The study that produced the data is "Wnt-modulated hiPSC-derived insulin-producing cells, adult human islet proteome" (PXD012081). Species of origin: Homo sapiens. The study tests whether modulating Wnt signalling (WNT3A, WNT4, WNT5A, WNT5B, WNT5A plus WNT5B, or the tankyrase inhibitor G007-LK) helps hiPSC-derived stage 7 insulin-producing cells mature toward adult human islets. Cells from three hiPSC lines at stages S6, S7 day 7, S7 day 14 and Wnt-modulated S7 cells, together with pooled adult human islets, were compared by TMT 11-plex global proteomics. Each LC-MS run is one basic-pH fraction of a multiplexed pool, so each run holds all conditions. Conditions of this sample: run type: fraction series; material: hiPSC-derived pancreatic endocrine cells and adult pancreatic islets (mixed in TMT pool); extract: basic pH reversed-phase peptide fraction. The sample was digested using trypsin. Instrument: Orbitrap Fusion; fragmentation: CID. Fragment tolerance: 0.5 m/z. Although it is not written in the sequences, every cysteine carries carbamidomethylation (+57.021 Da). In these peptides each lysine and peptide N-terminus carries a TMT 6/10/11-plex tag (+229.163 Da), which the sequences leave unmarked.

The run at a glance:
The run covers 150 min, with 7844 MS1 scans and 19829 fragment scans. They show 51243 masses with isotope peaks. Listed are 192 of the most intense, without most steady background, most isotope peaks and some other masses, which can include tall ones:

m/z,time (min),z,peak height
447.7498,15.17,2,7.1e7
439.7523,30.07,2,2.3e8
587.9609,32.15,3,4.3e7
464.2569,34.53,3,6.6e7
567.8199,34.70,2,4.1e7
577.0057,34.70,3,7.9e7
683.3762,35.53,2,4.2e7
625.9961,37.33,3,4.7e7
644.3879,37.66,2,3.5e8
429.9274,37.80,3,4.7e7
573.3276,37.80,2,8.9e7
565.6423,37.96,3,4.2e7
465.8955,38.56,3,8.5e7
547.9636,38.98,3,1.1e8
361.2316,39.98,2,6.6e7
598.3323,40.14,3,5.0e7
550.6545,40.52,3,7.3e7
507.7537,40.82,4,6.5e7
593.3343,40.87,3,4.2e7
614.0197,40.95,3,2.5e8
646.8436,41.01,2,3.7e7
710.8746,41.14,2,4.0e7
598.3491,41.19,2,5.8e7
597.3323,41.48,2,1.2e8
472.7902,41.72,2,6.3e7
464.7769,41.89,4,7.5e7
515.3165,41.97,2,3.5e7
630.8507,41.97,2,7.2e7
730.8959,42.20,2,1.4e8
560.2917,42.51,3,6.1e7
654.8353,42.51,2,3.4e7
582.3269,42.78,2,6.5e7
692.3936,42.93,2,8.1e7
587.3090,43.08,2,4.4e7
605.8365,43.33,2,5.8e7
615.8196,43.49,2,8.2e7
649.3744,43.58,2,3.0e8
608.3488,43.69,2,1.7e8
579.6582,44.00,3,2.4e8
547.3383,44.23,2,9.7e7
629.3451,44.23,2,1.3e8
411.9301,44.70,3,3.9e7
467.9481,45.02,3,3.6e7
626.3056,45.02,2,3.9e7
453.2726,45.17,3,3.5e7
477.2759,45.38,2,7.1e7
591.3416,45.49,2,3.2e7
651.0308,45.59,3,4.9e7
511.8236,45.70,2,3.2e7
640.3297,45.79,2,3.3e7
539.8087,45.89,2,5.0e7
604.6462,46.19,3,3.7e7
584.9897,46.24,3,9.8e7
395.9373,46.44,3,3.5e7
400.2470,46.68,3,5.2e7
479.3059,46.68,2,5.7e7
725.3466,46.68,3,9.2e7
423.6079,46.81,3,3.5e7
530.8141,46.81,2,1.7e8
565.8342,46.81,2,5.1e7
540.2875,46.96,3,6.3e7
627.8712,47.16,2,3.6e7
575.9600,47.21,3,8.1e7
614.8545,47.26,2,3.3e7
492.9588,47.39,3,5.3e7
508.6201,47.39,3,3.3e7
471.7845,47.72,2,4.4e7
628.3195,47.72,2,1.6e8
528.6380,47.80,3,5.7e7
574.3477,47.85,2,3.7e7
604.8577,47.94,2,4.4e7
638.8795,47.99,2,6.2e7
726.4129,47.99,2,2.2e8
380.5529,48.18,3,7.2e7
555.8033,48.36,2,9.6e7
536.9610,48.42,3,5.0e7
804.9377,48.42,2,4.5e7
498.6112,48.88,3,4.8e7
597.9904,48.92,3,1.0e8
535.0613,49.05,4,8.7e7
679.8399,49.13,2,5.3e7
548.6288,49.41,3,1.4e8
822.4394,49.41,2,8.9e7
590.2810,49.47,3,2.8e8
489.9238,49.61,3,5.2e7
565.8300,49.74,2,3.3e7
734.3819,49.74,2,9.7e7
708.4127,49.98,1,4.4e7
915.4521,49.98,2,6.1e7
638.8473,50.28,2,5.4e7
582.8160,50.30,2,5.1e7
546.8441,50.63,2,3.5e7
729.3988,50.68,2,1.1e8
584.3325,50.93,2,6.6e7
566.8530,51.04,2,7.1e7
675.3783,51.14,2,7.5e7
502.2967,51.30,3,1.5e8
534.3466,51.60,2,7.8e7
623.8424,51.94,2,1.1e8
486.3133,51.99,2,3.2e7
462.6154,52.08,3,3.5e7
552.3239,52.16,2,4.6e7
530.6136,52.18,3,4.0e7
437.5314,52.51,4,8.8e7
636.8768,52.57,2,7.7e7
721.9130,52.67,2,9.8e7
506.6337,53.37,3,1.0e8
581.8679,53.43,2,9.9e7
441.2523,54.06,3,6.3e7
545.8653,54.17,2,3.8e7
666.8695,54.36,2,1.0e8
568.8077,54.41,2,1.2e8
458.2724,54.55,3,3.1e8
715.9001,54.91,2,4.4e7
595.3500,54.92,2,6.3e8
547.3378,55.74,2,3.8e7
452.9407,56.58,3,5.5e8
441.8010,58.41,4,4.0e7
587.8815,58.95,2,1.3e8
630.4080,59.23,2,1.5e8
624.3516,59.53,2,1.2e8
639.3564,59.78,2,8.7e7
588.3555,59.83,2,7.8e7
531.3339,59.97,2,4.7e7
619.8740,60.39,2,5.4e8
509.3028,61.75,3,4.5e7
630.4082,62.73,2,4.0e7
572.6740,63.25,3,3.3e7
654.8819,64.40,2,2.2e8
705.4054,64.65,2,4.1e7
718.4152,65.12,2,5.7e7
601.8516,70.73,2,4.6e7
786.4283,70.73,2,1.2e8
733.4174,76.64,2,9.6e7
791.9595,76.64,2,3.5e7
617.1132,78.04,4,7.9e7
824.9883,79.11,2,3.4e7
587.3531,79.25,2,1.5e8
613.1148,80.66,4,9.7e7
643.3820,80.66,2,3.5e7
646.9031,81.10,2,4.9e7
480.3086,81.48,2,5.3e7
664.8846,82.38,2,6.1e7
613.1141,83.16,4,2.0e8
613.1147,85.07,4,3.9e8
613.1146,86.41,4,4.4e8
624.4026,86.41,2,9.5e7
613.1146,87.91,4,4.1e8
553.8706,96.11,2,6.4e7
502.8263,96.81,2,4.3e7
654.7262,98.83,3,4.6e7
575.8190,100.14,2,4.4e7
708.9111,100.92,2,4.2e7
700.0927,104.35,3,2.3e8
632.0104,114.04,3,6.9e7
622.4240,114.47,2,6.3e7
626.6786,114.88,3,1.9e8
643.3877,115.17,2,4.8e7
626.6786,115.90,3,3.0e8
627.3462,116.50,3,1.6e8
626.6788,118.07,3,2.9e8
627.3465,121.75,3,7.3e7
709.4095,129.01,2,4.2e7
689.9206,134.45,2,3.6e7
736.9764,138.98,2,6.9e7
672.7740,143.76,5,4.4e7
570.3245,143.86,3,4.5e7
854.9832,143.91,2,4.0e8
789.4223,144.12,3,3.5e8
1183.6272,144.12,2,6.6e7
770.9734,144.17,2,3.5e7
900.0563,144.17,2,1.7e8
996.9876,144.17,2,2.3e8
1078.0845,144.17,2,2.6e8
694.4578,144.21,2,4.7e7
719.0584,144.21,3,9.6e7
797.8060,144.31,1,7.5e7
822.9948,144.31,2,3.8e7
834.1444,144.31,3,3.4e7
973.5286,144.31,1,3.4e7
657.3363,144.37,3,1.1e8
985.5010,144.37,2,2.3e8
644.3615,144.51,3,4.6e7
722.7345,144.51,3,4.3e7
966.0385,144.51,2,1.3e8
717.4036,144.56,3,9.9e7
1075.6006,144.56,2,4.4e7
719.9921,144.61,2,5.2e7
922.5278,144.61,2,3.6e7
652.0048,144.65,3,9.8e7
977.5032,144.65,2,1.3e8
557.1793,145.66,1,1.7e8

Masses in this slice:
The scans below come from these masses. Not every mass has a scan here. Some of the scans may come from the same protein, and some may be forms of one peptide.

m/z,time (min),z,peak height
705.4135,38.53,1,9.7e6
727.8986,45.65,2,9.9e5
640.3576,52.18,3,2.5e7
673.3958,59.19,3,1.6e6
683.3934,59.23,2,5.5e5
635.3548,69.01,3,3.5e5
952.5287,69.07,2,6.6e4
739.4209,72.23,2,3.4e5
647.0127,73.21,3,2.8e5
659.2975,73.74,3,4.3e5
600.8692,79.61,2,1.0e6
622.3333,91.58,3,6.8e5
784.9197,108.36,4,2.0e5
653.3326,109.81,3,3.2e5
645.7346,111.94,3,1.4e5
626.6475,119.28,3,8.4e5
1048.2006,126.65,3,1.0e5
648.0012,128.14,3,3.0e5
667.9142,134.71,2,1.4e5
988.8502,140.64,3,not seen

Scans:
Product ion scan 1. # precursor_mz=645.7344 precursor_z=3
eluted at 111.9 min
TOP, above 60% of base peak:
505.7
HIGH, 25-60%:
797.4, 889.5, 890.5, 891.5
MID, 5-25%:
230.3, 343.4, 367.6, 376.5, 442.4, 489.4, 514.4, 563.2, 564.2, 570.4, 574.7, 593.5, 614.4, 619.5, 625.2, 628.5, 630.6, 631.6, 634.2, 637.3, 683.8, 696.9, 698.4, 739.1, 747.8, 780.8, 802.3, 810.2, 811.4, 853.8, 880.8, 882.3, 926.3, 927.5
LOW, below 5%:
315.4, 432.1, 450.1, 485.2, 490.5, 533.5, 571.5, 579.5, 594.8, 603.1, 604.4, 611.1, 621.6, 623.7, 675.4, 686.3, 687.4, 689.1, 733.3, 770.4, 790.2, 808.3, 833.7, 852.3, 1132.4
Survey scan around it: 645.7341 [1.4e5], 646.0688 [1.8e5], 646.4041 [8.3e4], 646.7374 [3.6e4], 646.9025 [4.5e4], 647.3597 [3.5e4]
Identified fragments:
  376.5 y1 +K
  367.6 y2++ +K
  505.7 y4++ +FE
  563.2 y5++ +D
  619.5 y6++ +L
  747.8 y8++ +QQ
  797.4 y9++ +V
  343.4 b1 +I
  442.4 b2 +V
  570.4 b3 +Q
  698.4 b4 +Q
  780.8 b9++
  315.4 a1
Possible identities: {"IVQQLDFEKK": "99%"}
Source protein: Protocadherin Fat 1 (FAT1, Q14517)

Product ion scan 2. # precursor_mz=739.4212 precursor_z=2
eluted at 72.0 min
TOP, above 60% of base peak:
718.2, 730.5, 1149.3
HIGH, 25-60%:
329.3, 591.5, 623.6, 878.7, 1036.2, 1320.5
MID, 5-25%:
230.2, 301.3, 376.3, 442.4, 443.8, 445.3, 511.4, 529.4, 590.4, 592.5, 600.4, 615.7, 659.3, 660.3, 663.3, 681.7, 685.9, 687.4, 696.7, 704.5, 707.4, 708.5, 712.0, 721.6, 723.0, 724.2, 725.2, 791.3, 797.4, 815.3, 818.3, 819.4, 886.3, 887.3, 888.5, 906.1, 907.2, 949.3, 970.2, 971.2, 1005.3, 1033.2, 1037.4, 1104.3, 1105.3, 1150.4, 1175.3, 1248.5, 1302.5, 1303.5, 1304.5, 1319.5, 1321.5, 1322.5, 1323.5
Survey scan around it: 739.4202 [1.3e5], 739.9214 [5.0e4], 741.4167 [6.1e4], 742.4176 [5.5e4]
Identified fragments:
  445.3 y4
  663.3 y6 +AF
  791.3 y7 +Q
  949.3 y9 +AS
  1036.2 y10 +S
  1149.3 y11 +L
  329.3 b1 +V
  442.4 b2 +L
  529.4 b3 +S
  600.4 b4 +A
  687.4 b5 +S
  815.3 b6 +Q
  886.3 b7 +A
  1033.2 b8 +F
  1104.3 b9 +A
  1175.3 b10 +A
  1303.5 b11 +Q
  797.4 b6-H2O
  659.3 a5
  1005.3 a8
  730.5 parent-H2O++
  887.3 b7 13C
  1037.4 y10 13C
  1105.3 b9 13C
  1150.4 y11 13C
  1304.5 b11 13C
Possible identities: {"VLSASQAFAAQR": "99%"}
Source protein: 1-acyl-sn-glycerol-3-phosphate acyltransferase epsilon (AGPAT5, Q9NUQ2)

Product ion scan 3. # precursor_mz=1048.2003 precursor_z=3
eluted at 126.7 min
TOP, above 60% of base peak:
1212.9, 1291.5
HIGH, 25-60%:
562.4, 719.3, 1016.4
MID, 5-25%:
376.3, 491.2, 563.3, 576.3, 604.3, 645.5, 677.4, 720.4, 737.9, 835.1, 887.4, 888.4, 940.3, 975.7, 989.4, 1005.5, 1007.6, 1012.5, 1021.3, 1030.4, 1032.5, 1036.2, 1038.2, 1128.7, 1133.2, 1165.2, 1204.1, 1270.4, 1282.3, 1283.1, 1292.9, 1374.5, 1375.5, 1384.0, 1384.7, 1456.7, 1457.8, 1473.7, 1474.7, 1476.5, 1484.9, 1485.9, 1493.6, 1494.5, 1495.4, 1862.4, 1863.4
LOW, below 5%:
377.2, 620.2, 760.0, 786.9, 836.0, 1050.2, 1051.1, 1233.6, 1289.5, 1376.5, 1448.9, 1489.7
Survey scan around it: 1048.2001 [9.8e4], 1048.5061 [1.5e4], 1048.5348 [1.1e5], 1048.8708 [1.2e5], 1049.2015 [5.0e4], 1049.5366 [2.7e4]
Identified fragments:
  376.3 y1 +K
  562.4 y3 +GE
  677.4 y4 +D
  887.4 y6 +PL
  786.9 y12++
  1005.5 y16++
  1212.9 y20++
  1270.4 y21++ +D
  491.2 b2 +FN
  604.3 b3 +I
  719.3 b4 +D
  1289.5 b9
  645.5 b9++
  1473.7 b11 +PS
  940.3 b15++
  989.4 b16++ +V
  1128.7 b18++ +DY
  1233.6 b20++ +PL
  1291.5 b21++ +D
  1032.5 y7-H2O
  1457.8 y11-H2O
  1456.7 b11-NH3
  1038.2 b17-H2O++
  1282.3 b21-H2O++
  576.3 a3
  1384.0 y23++ or b23++
  563.3 y3 13C
  720.4 b4 13C
  888.4 y6 13C
Possible identities: {"FNIDGNNERPSPPPNVDYPLDGEK": "99%"}
Source protein: Actin-related protein 10 (ACTR10, Q9NZ32)

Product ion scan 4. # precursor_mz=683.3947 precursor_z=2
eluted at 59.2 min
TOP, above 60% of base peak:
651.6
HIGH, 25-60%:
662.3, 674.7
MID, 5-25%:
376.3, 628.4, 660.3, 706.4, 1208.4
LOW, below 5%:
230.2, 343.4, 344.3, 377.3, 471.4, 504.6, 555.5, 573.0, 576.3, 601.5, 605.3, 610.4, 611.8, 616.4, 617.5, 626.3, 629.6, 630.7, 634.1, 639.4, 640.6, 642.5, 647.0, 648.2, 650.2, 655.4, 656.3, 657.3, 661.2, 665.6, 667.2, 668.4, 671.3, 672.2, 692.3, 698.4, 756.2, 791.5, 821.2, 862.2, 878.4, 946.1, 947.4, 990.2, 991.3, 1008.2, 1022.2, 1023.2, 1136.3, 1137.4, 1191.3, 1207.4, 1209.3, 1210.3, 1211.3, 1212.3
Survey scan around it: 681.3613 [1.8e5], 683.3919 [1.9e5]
Identified fragments:
  376.3 y1 +K
  504.6 y3 +GA
  692.3 b4
  377.3 y1 13C
Possible identities: {"SLM[Oxidation]DGLGAK": "90%"}
Source protein: Protocadherin Fat 1 (FAT1, Q14517)

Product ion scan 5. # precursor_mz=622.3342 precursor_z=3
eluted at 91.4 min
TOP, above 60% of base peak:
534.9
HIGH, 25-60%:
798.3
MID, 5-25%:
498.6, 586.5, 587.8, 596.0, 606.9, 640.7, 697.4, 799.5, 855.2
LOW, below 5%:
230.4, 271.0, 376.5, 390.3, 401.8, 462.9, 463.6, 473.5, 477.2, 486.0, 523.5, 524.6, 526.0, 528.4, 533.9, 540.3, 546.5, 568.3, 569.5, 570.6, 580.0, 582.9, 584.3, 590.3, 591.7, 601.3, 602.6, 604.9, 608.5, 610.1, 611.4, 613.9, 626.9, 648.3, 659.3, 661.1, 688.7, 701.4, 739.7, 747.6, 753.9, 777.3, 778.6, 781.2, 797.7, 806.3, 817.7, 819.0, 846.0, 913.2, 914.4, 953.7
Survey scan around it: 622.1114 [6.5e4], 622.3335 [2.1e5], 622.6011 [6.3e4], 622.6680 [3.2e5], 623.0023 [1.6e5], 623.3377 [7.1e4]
Identified fragments:
  586.5 y5
  798.3 y7 +PD
  913.2 y8 +D
  640.7 b9++
  817.7 b12++ +LLQ
  846.0 b13++ +G
  799.5 y7 13C
  914.4 y8 13C
Possible identities: {"GPRPWEDPDLLQGR": "99%"}
Source protein: Cytochrome c oxidase assembly protein COX16 homolog, mitochondrial (COX16, Q9P0S2)

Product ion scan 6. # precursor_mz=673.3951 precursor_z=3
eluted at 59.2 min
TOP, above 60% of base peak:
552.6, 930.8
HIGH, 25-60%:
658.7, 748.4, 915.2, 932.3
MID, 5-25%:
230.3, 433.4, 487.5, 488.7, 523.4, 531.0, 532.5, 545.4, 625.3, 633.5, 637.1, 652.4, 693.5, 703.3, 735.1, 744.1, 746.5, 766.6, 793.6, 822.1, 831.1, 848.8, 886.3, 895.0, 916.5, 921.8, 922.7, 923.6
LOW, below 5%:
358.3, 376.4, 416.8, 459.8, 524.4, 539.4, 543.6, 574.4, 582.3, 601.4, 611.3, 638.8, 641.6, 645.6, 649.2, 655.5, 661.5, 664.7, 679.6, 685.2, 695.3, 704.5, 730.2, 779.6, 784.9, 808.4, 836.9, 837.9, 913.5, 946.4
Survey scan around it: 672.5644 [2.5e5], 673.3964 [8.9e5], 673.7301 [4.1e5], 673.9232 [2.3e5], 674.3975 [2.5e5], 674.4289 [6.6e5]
Identified fragments:
  376.4 y1 +K
  433.4 y2 +G
  532.5 y3 +V
  633.5 y4 +T
  746.5 y5 +L
  552.6 y6++ +K
  658.7 y8++ +PD
  766.6 y10++ +SE
  831.1 y11++ +E
  487.5 b2 +QE
  574.4 b3 +S
  703.3 b4 +E
  637.1 b7++ +PDK
  693.5 b8++ +L
  744.1 b9++ +T
  793.6 b10++ +V
Possible identities: {"QESEPDKLTVGK": "99%"}
Source protein: Zinc finger MYM-type protein 4 (ZMYM4, Q5VZL5)

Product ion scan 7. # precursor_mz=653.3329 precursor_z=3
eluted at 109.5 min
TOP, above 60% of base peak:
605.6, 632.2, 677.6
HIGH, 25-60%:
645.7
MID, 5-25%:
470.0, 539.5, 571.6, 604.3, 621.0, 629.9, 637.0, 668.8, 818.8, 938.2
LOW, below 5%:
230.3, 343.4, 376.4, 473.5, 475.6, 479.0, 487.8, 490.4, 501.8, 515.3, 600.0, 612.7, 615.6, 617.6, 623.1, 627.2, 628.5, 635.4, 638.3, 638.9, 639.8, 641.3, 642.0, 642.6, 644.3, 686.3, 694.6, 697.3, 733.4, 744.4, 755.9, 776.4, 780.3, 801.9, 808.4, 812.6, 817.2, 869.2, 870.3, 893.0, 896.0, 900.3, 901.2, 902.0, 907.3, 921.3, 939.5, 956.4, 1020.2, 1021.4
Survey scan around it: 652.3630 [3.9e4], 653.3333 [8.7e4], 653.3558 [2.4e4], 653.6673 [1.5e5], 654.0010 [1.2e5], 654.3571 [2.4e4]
Identified fragments:
  571.6 y8++
  677.6 y10++ +PD
  808.4 y12++ +FD
  539.5 y12+++
  343.4 b1 +I
  605.6 b3 +FD
  812.6 b11++
Possible identities: {"IFDPDRYQM[Oxidation]VICR": "95%"}
Source protein: EPM2A-interacting protein 1 (EPM2AIP1, Q7L775)

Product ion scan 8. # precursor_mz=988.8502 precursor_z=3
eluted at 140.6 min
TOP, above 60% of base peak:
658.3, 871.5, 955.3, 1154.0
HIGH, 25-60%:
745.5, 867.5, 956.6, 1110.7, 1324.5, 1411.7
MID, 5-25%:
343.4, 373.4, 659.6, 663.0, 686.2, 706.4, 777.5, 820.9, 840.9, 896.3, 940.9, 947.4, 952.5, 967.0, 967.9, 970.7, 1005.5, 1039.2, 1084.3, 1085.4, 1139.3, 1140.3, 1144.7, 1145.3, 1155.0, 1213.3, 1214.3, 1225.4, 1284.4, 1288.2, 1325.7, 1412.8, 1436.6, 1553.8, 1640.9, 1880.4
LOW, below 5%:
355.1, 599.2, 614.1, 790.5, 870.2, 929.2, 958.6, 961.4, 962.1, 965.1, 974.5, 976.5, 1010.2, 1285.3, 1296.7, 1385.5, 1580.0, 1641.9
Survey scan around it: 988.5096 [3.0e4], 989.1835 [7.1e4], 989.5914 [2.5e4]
Identified fragments:
  658.3 y6
  745.5 y7 +S
  955.3 y9 +PL
  1084.3 y10 +E
  1213.3 y11 +E
  1284.4 y12 +A
  1385.5 y13 +T
  1553.8 y15 +PA
  777.5 y15++
  1640.9 y16 +S
  820.9 y16++
  343.4 b1 +L
  871.5 b7
  1324.5 b12
  663.0 b12++
  1411.7 b13 +S
  706.4 b13++
  1580.0 b15 +PA
  790.5 b15++
  840.9 b16++ +T
  940.9 b18++ +AE
  1005.5 b19++ +E
  1154.0 b22++ +PLS
  355.1 y3-H2O
  867.5 b17-H2O++
  373.4 y7++ or y3
  1110.7 b21++ or b10
  1085.4 y10 13C
  1214.3 y11 13C
  1285.3 y12 13C
  1325.7 b12 13C
  1412.8 b13 13C
  1641.9 y16 13C
Possible identities: {"LPSSSGLPAADVSPATAEEPLSPSTPTR": "99%"}
Source protein: Zinc finger ZZ-type and EF-hand domain-containing protein 1 (ZZEF1, O43149)

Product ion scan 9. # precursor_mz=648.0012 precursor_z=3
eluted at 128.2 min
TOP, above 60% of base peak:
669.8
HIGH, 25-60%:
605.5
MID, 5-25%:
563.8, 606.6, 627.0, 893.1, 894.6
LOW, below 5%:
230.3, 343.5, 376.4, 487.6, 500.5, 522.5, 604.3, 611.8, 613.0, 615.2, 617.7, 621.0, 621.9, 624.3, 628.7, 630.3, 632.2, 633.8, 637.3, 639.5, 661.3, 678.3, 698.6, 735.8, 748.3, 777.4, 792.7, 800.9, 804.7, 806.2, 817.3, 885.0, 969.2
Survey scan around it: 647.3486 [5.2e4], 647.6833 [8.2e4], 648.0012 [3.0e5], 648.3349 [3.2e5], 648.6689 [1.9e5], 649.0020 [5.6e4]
Compared with scan 7, the neutral mass is about 16.00 Da lighter. Recurring here: that scan's b3. Moved by the same mass, divided by the ion's charge: scan 7's b11++ to 804.7, y8++ to 563.8, y10++ to 669.8.
Identified fragments:
  563.8 y8++
  669.8 y10++ +PD
  605.5 b3 +IFD
  748.3 b10++
  804.7 b11++ +I
  606.6 b3 13C
Possible identities: {"IFDPDRYQMVICR": "99%"}
Source protein: EPM2A-interacting protein 1 (EPM2AIP1, Q7L775)

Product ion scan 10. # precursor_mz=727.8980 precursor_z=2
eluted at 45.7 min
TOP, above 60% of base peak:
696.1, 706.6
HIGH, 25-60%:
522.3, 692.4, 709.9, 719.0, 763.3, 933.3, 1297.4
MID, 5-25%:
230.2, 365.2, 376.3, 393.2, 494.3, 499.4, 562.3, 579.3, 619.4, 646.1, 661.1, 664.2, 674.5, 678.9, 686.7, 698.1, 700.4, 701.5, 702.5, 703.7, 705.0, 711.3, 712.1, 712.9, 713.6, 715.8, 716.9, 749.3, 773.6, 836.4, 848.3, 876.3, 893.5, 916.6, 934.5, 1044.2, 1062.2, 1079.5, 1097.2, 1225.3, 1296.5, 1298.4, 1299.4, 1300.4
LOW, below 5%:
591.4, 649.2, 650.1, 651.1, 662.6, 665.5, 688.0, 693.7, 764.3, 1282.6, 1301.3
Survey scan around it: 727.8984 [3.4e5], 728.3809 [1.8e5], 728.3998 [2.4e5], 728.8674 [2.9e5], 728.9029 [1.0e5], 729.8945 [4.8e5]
Identified fragments:
  376.3 y1 +K
  562.3 y3 +GE
  619.4 y4 +G
  706.6 y5 +S
  763.3 y6 +G
  933.3 y8 +GL
  393.2 b1 +Y
  522.3 b2 +E
  579.3 b3 +G
  692.4 b4 +L
  749.3 b5 +G
  836.4 b6 +S
  893.5 b7 +G
  1079.5 b9 +GE
  916.6 y8-NH3
  674.5 b4-H2O
  365.2 a1
  494.3 a2
  719.0 parent-H2O++
  764.3 y6 13C
Possible identities: {"YEGLGSGGEK": "99%"}
Source protein: Actin-related protein 10 (ACTR10, Q9NZ32)

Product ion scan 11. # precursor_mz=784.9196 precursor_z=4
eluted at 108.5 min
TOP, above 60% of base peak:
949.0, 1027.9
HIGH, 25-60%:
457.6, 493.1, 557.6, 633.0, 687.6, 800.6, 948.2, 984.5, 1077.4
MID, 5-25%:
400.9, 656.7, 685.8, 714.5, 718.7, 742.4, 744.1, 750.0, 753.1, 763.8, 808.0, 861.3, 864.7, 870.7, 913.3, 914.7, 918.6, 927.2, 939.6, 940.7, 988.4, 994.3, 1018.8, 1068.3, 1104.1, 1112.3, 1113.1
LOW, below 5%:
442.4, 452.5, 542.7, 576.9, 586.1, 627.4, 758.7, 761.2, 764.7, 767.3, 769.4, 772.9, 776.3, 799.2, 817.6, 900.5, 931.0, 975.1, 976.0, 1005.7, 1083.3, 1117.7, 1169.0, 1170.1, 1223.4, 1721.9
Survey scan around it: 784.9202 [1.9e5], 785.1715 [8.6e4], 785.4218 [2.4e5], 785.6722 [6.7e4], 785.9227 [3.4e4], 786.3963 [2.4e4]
Identified fragments:
  452.5 y7++
  744.1 y13++
  808.0 y14++ +Q
  864.7 y15++ +L
  633.0 y17+++ +PA
  656.7 y18+++ +A
  1027.9 y19++ +S
  685.8 y19+++
  1077.4 y20++ +V
  718.7 y20+++
  742.4 y21+++ +A
  687.6 b5
  800.6 b6 +L
  400.9 b6++
  913.3 b7 +L
  457.6 b7++
  493.1 b8++ +A
  1117.7 b21++
  988.4 b27+++
  799.2 y14-H2O++
  939.6 y17-H2O++
  975.1 y18-H2O++
  1018.8 y19-H2O++
  1068.3 y20-H2O++
  753.1 b14-H2O++
Possible identities: {"EAGAELLAVSAPALQGSRPGETEENVRR": "99%"}
Source protein: ATPase family gene 2 protein homolog B (AFG2B, Q9BVQ7)

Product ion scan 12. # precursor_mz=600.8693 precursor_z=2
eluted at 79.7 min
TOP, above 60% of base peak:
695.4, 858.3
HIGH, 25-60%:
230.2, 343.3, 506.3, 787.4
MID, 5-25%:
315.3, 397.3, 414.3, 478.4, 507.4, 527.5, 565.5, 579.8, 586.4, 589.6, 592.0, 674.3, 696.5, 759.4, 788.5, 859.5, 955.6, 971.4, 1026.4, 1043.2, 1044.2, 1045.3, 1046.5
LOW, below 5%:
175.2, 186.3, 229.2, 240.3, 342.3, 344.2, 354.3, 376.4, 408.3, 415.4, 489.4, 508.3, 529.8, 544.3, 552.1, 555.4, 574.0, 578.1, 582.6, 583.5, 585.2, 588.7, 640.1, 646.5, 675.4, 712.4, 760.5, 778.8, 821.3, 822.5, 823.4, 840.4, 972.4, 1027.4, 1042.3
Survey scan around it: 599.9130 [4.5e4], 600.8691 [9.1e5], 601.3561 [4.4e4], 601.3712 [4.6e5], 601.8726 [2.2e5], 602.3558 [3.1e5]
Identified fragments:
  175.2 y1 +R
  414.3 y4 +PAA
  695.4 y7 +PAI
  858.3 y8 +Y
  343.3 b1 +L
  506.3 b2 +Y
  674.3 b4 +PA
  787.4 b5 +I
  955.6 b7 +PA
  1026.4 b8 +A
  229.2 y2-NH3
  397.3 y4-NH3
  840.4 y8-H2O
  585.2 b3-H2O
  315.3 a1
  478.4 a2
  759.4 a5
  592.0 parent-H2O++
  415.4 y4 13C
  507.4 b2 13C
  675.4 b4 13C
  696.5 y7 13C
  788.5 b5 13C
  859.5 y8 13C
  1027.4 b8 13C
Possible identities: {"LYPAIPAAR": "99%"}
Source protein: DNA (cytosine-5)-methyltransferase 3B (DNMT3B, Q9UBC3)

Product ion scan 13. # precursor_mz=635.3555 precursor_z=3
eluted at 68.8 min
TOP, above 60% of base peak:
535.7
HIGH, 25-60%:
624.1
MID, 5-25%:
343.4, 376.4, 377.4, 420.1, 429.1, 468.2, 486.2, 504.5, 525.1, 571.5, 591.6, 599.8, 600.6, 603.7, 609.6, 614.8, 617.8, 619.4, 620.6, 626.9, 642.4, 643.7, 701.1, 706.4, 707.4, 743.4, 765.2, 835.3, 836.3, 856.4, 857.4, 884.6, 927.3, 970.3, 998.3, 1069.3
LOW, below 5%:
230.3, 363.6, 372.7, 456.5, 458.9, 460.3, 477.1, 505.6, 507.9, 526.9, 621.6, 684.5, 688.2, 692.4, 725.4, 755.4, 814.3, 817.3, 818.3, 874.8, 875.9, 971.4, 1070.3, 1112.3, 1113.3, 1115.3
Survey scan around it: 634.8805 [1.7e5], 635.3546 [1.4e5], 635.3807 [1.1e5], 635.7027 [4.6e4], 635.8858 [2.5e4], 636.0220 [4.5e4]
Identified fragments:
  376.4 y1 +K
  504.5 y2 +Q
  619.4 y3 +D
  706.4 y4 +S
  835.3 y5 +E
  571.5 b3 +NVQ
  642.4 b4 +A
  743.4 b5 +T
  856.4 b6 +L
  970.3 b7 +N
  535.7 b8++ +V
  599.8 b9++ +E
  701.1 b11++ +SD
  725.4 b5-H2O
  420.1 b6-H2O++
  486.2 y2-H2O or b7++
  377.4 y1 13C
  505.6 y2 13C
  620.6 y3 13C
  707.4 y4 13C
  836.3 y5 13C
  857.4 b6 13C
  971.4 b7 13C
Possible identities: {"NVQATLNVESDQK": "99%"}
Source protein: Protein phosphatase 1 regulatory subunit 17 (PPP1R17, O96001)

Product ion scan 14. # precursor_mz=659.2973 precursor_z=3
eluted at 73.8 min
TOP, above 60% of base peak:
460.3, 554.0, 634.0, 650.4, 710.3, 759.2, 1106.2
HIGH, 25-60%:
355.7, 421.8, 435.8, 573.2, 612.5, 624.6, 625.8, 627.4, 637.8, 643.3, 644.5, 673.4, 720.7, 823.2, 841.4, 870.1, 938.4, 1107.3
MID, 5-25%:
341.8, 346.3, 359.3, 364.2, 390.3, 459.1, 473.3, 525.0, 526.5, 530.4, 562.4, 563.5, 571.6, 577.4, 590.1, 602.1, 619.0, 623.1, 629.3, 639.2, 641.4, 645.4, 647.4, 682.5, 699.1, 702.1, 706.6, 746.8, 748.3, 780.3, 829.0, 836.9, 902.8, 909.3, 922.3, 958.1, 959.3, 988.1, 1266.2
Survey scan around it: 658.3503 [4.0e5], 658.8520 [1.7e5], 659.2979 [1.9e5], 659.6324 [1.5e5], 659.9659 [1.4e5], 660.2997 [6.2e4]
Identified fragments:
  562.4 y4
  823.2 y6 +CT
  1106.2 y8 +PW
  554.0 y8++
  1266.2 y9 +C
  634.0 y9++
  702.1 y10++ +H
  759.2 y11++ +L
  460.3 b2 +DD
  573.2 b3 +L
  710.3 b4 +H
  355.7 b4++
  870.1 b5 +C
  435.8 b5++
  577.4 b7++ +PW
  1107.3 y8 13C
Possible identities: {"DDLHCPWCTLNCR": "99%"}
Source protein: Polycomb protein SUZ12 (SUZ12, Q15022)

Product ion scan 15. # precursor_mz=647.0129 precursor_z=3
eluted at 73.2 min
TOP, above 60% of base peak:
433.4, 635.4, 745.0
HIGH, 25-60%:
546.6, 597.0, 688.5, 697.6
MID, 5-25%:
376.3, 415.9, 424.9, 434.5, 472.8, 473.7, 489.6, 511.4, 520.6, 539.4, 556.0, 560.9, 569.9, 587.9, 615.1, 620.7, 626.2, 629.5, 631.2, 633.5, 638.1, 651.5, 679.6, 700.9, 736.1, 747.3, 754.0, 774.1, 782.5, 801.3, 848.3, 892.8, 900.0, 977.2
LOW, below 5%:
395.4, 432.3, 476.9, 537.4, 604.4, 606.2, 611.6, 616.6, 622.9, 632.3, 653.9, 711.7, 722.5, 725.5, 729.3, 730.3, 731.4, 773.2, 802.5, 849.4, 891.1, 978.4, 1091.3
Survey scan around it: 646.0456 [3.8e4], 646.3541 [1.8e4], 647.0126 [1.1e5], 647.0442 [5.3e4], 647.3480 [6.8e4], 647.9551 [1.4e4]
Identified fragments:
  376.3 y1 +K
  433.4 y2 +G
  633.5 y4 +SL
  747.3 y5 +N
  604.4 b4
  489.6 b7++ +MIE
  597.0 b9++ +NT
  653.9 b10++ +N
  697.6 b11++ +S
  754.0 b12++ +L
  782.5 b13++ +G
  587.9 b9-H2O++
  688.5 b11-H2O++
  745.0 b12-H2O++
  848.3 b6 or y6
  434.5 y2 13C
Possible identities: {"SSAEMIENTNSLGK": "99%"}
Source protein: Zinc finger MYM-type protein 4 (ZMYM4, Q5VZL5)

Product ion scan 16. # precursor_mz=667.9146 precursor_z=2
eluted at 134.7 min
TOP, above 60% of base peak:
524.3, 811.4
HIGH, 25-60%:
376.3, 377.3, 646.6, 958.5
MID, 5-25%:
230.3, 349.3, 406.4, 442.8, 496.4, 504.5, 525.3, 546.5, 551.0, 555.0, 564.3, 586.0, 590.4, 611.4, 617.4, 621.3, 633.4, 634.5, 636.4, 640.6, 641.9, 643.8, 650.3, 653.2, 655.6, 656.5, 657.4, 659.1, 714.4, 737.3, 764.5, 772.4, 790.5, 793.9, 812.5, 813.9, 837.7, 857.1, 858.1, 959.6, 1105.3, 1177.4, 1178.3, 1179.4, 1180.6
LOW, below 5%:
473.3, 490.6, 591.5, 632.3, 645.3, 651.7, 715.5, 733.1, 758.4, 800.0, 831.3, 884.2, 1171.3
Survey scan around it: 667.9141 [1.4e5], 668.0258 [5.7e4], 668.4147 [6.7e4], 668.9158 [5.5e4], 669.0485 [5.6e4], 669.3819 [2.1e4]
Identified fragments:
  376.3 y1 +K
  504.5 y2 +Q
  617.4 y3 +L
  714.4 y4 +P
  811.4 y5 +P
  406.4 y5++
  958.5 y6 +F
  377.3 b1 +F
  524.3 b2 +F
  621.3 b3 +P
  349.3 a1
  496.4 a2
  659.1 parent-H2O++
  525.3 b2 13C
  715.5 y4 13C
  812.5 y5 13C
Possible identities: {"FFPPLQK": "99%"}
Source protein: Zinc finger MYM-type protein 4 (ZMYM4, Q5VZL5)

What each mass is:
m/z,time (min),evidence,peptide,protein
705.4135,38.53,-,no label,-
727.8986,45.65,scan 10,YEGLGSGGEK,ACTR10
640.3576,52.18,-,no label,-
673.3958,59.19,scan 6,QESEPDKLTVGK,ZMYM4
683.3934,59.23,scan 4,SLM[Oxidation]DGLGAK,FAT1
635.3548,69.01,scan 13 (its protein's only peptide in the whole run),NVQATLNVESDQK,PPP1R17 (rests on one peptide)
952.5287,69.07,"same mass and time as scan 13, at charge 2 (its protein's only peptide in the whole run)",NVQATLNVESDQK,PPP1R17 (rests on one peptide)
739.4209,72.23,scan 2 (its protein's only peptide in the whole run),VLSASQAFAAQR,AGPAT5 (rests on one peptide)
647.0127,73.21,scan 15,SSAEMIENTNSLGK,ZMYM4
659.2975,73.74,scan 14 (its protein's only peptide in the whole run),DDLHCPWCTLNCR,SUZ12 (rests on one peptide)
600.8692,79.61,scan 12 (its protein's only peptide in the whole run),LYPAIPAAR,DNMT3B (rests on one peptide)
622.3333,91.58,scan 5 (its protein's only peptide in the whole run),GPRPWEDPDLLQGR,COX16 (rests on one peptide)
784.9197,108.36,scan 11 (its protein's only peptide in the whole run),EAGAELLAVSAPALQGSRPGETEENVRR,AFG2B (rests on one peptide)
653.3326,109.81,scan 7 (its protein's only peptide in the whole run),IFDPDRYQM[Oxidation]VICR,EPM2AIP1 (rests on one peptide)
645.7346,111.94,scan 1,IVQQLDFEKK,FAT1
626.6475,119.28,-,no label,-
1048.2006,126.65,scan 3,FNIDGNNERPSPPPNVDYPLDGEK,ACTR10
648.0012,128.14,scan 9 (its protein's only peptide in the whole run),IFDPDRYQMVICR,EPM2AIP1 (rests on one peptide)
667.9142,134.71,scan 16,FFPPLQK,ZMYM4
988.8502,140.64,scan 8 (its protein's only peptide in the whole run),LPSSSGLPAADVSPATAEEPLSPSTPTR,ZZEF1 (rests on one peptide)

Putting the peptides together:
- Scans 1 and 4: 2 peptides of Protocadherin Fat 1 (FAT1, Q14517). These scans cover residues 629-637 and 985-994 of its 4588 residues.
- Scans 3 and 10: 2 peptides of Actin-related protein 10 (ACTR10, Q9NZ32). These scans cover residues 4-13 and 231-254 of its 417 residues.
- Scans 6, 15 and 16: 3 peptides of Zinc finger MYM-type protein 4 (ZMYM4, Q5VZL5). These scans cover residues 539-552 and 1425-1443 of its 1548 residues.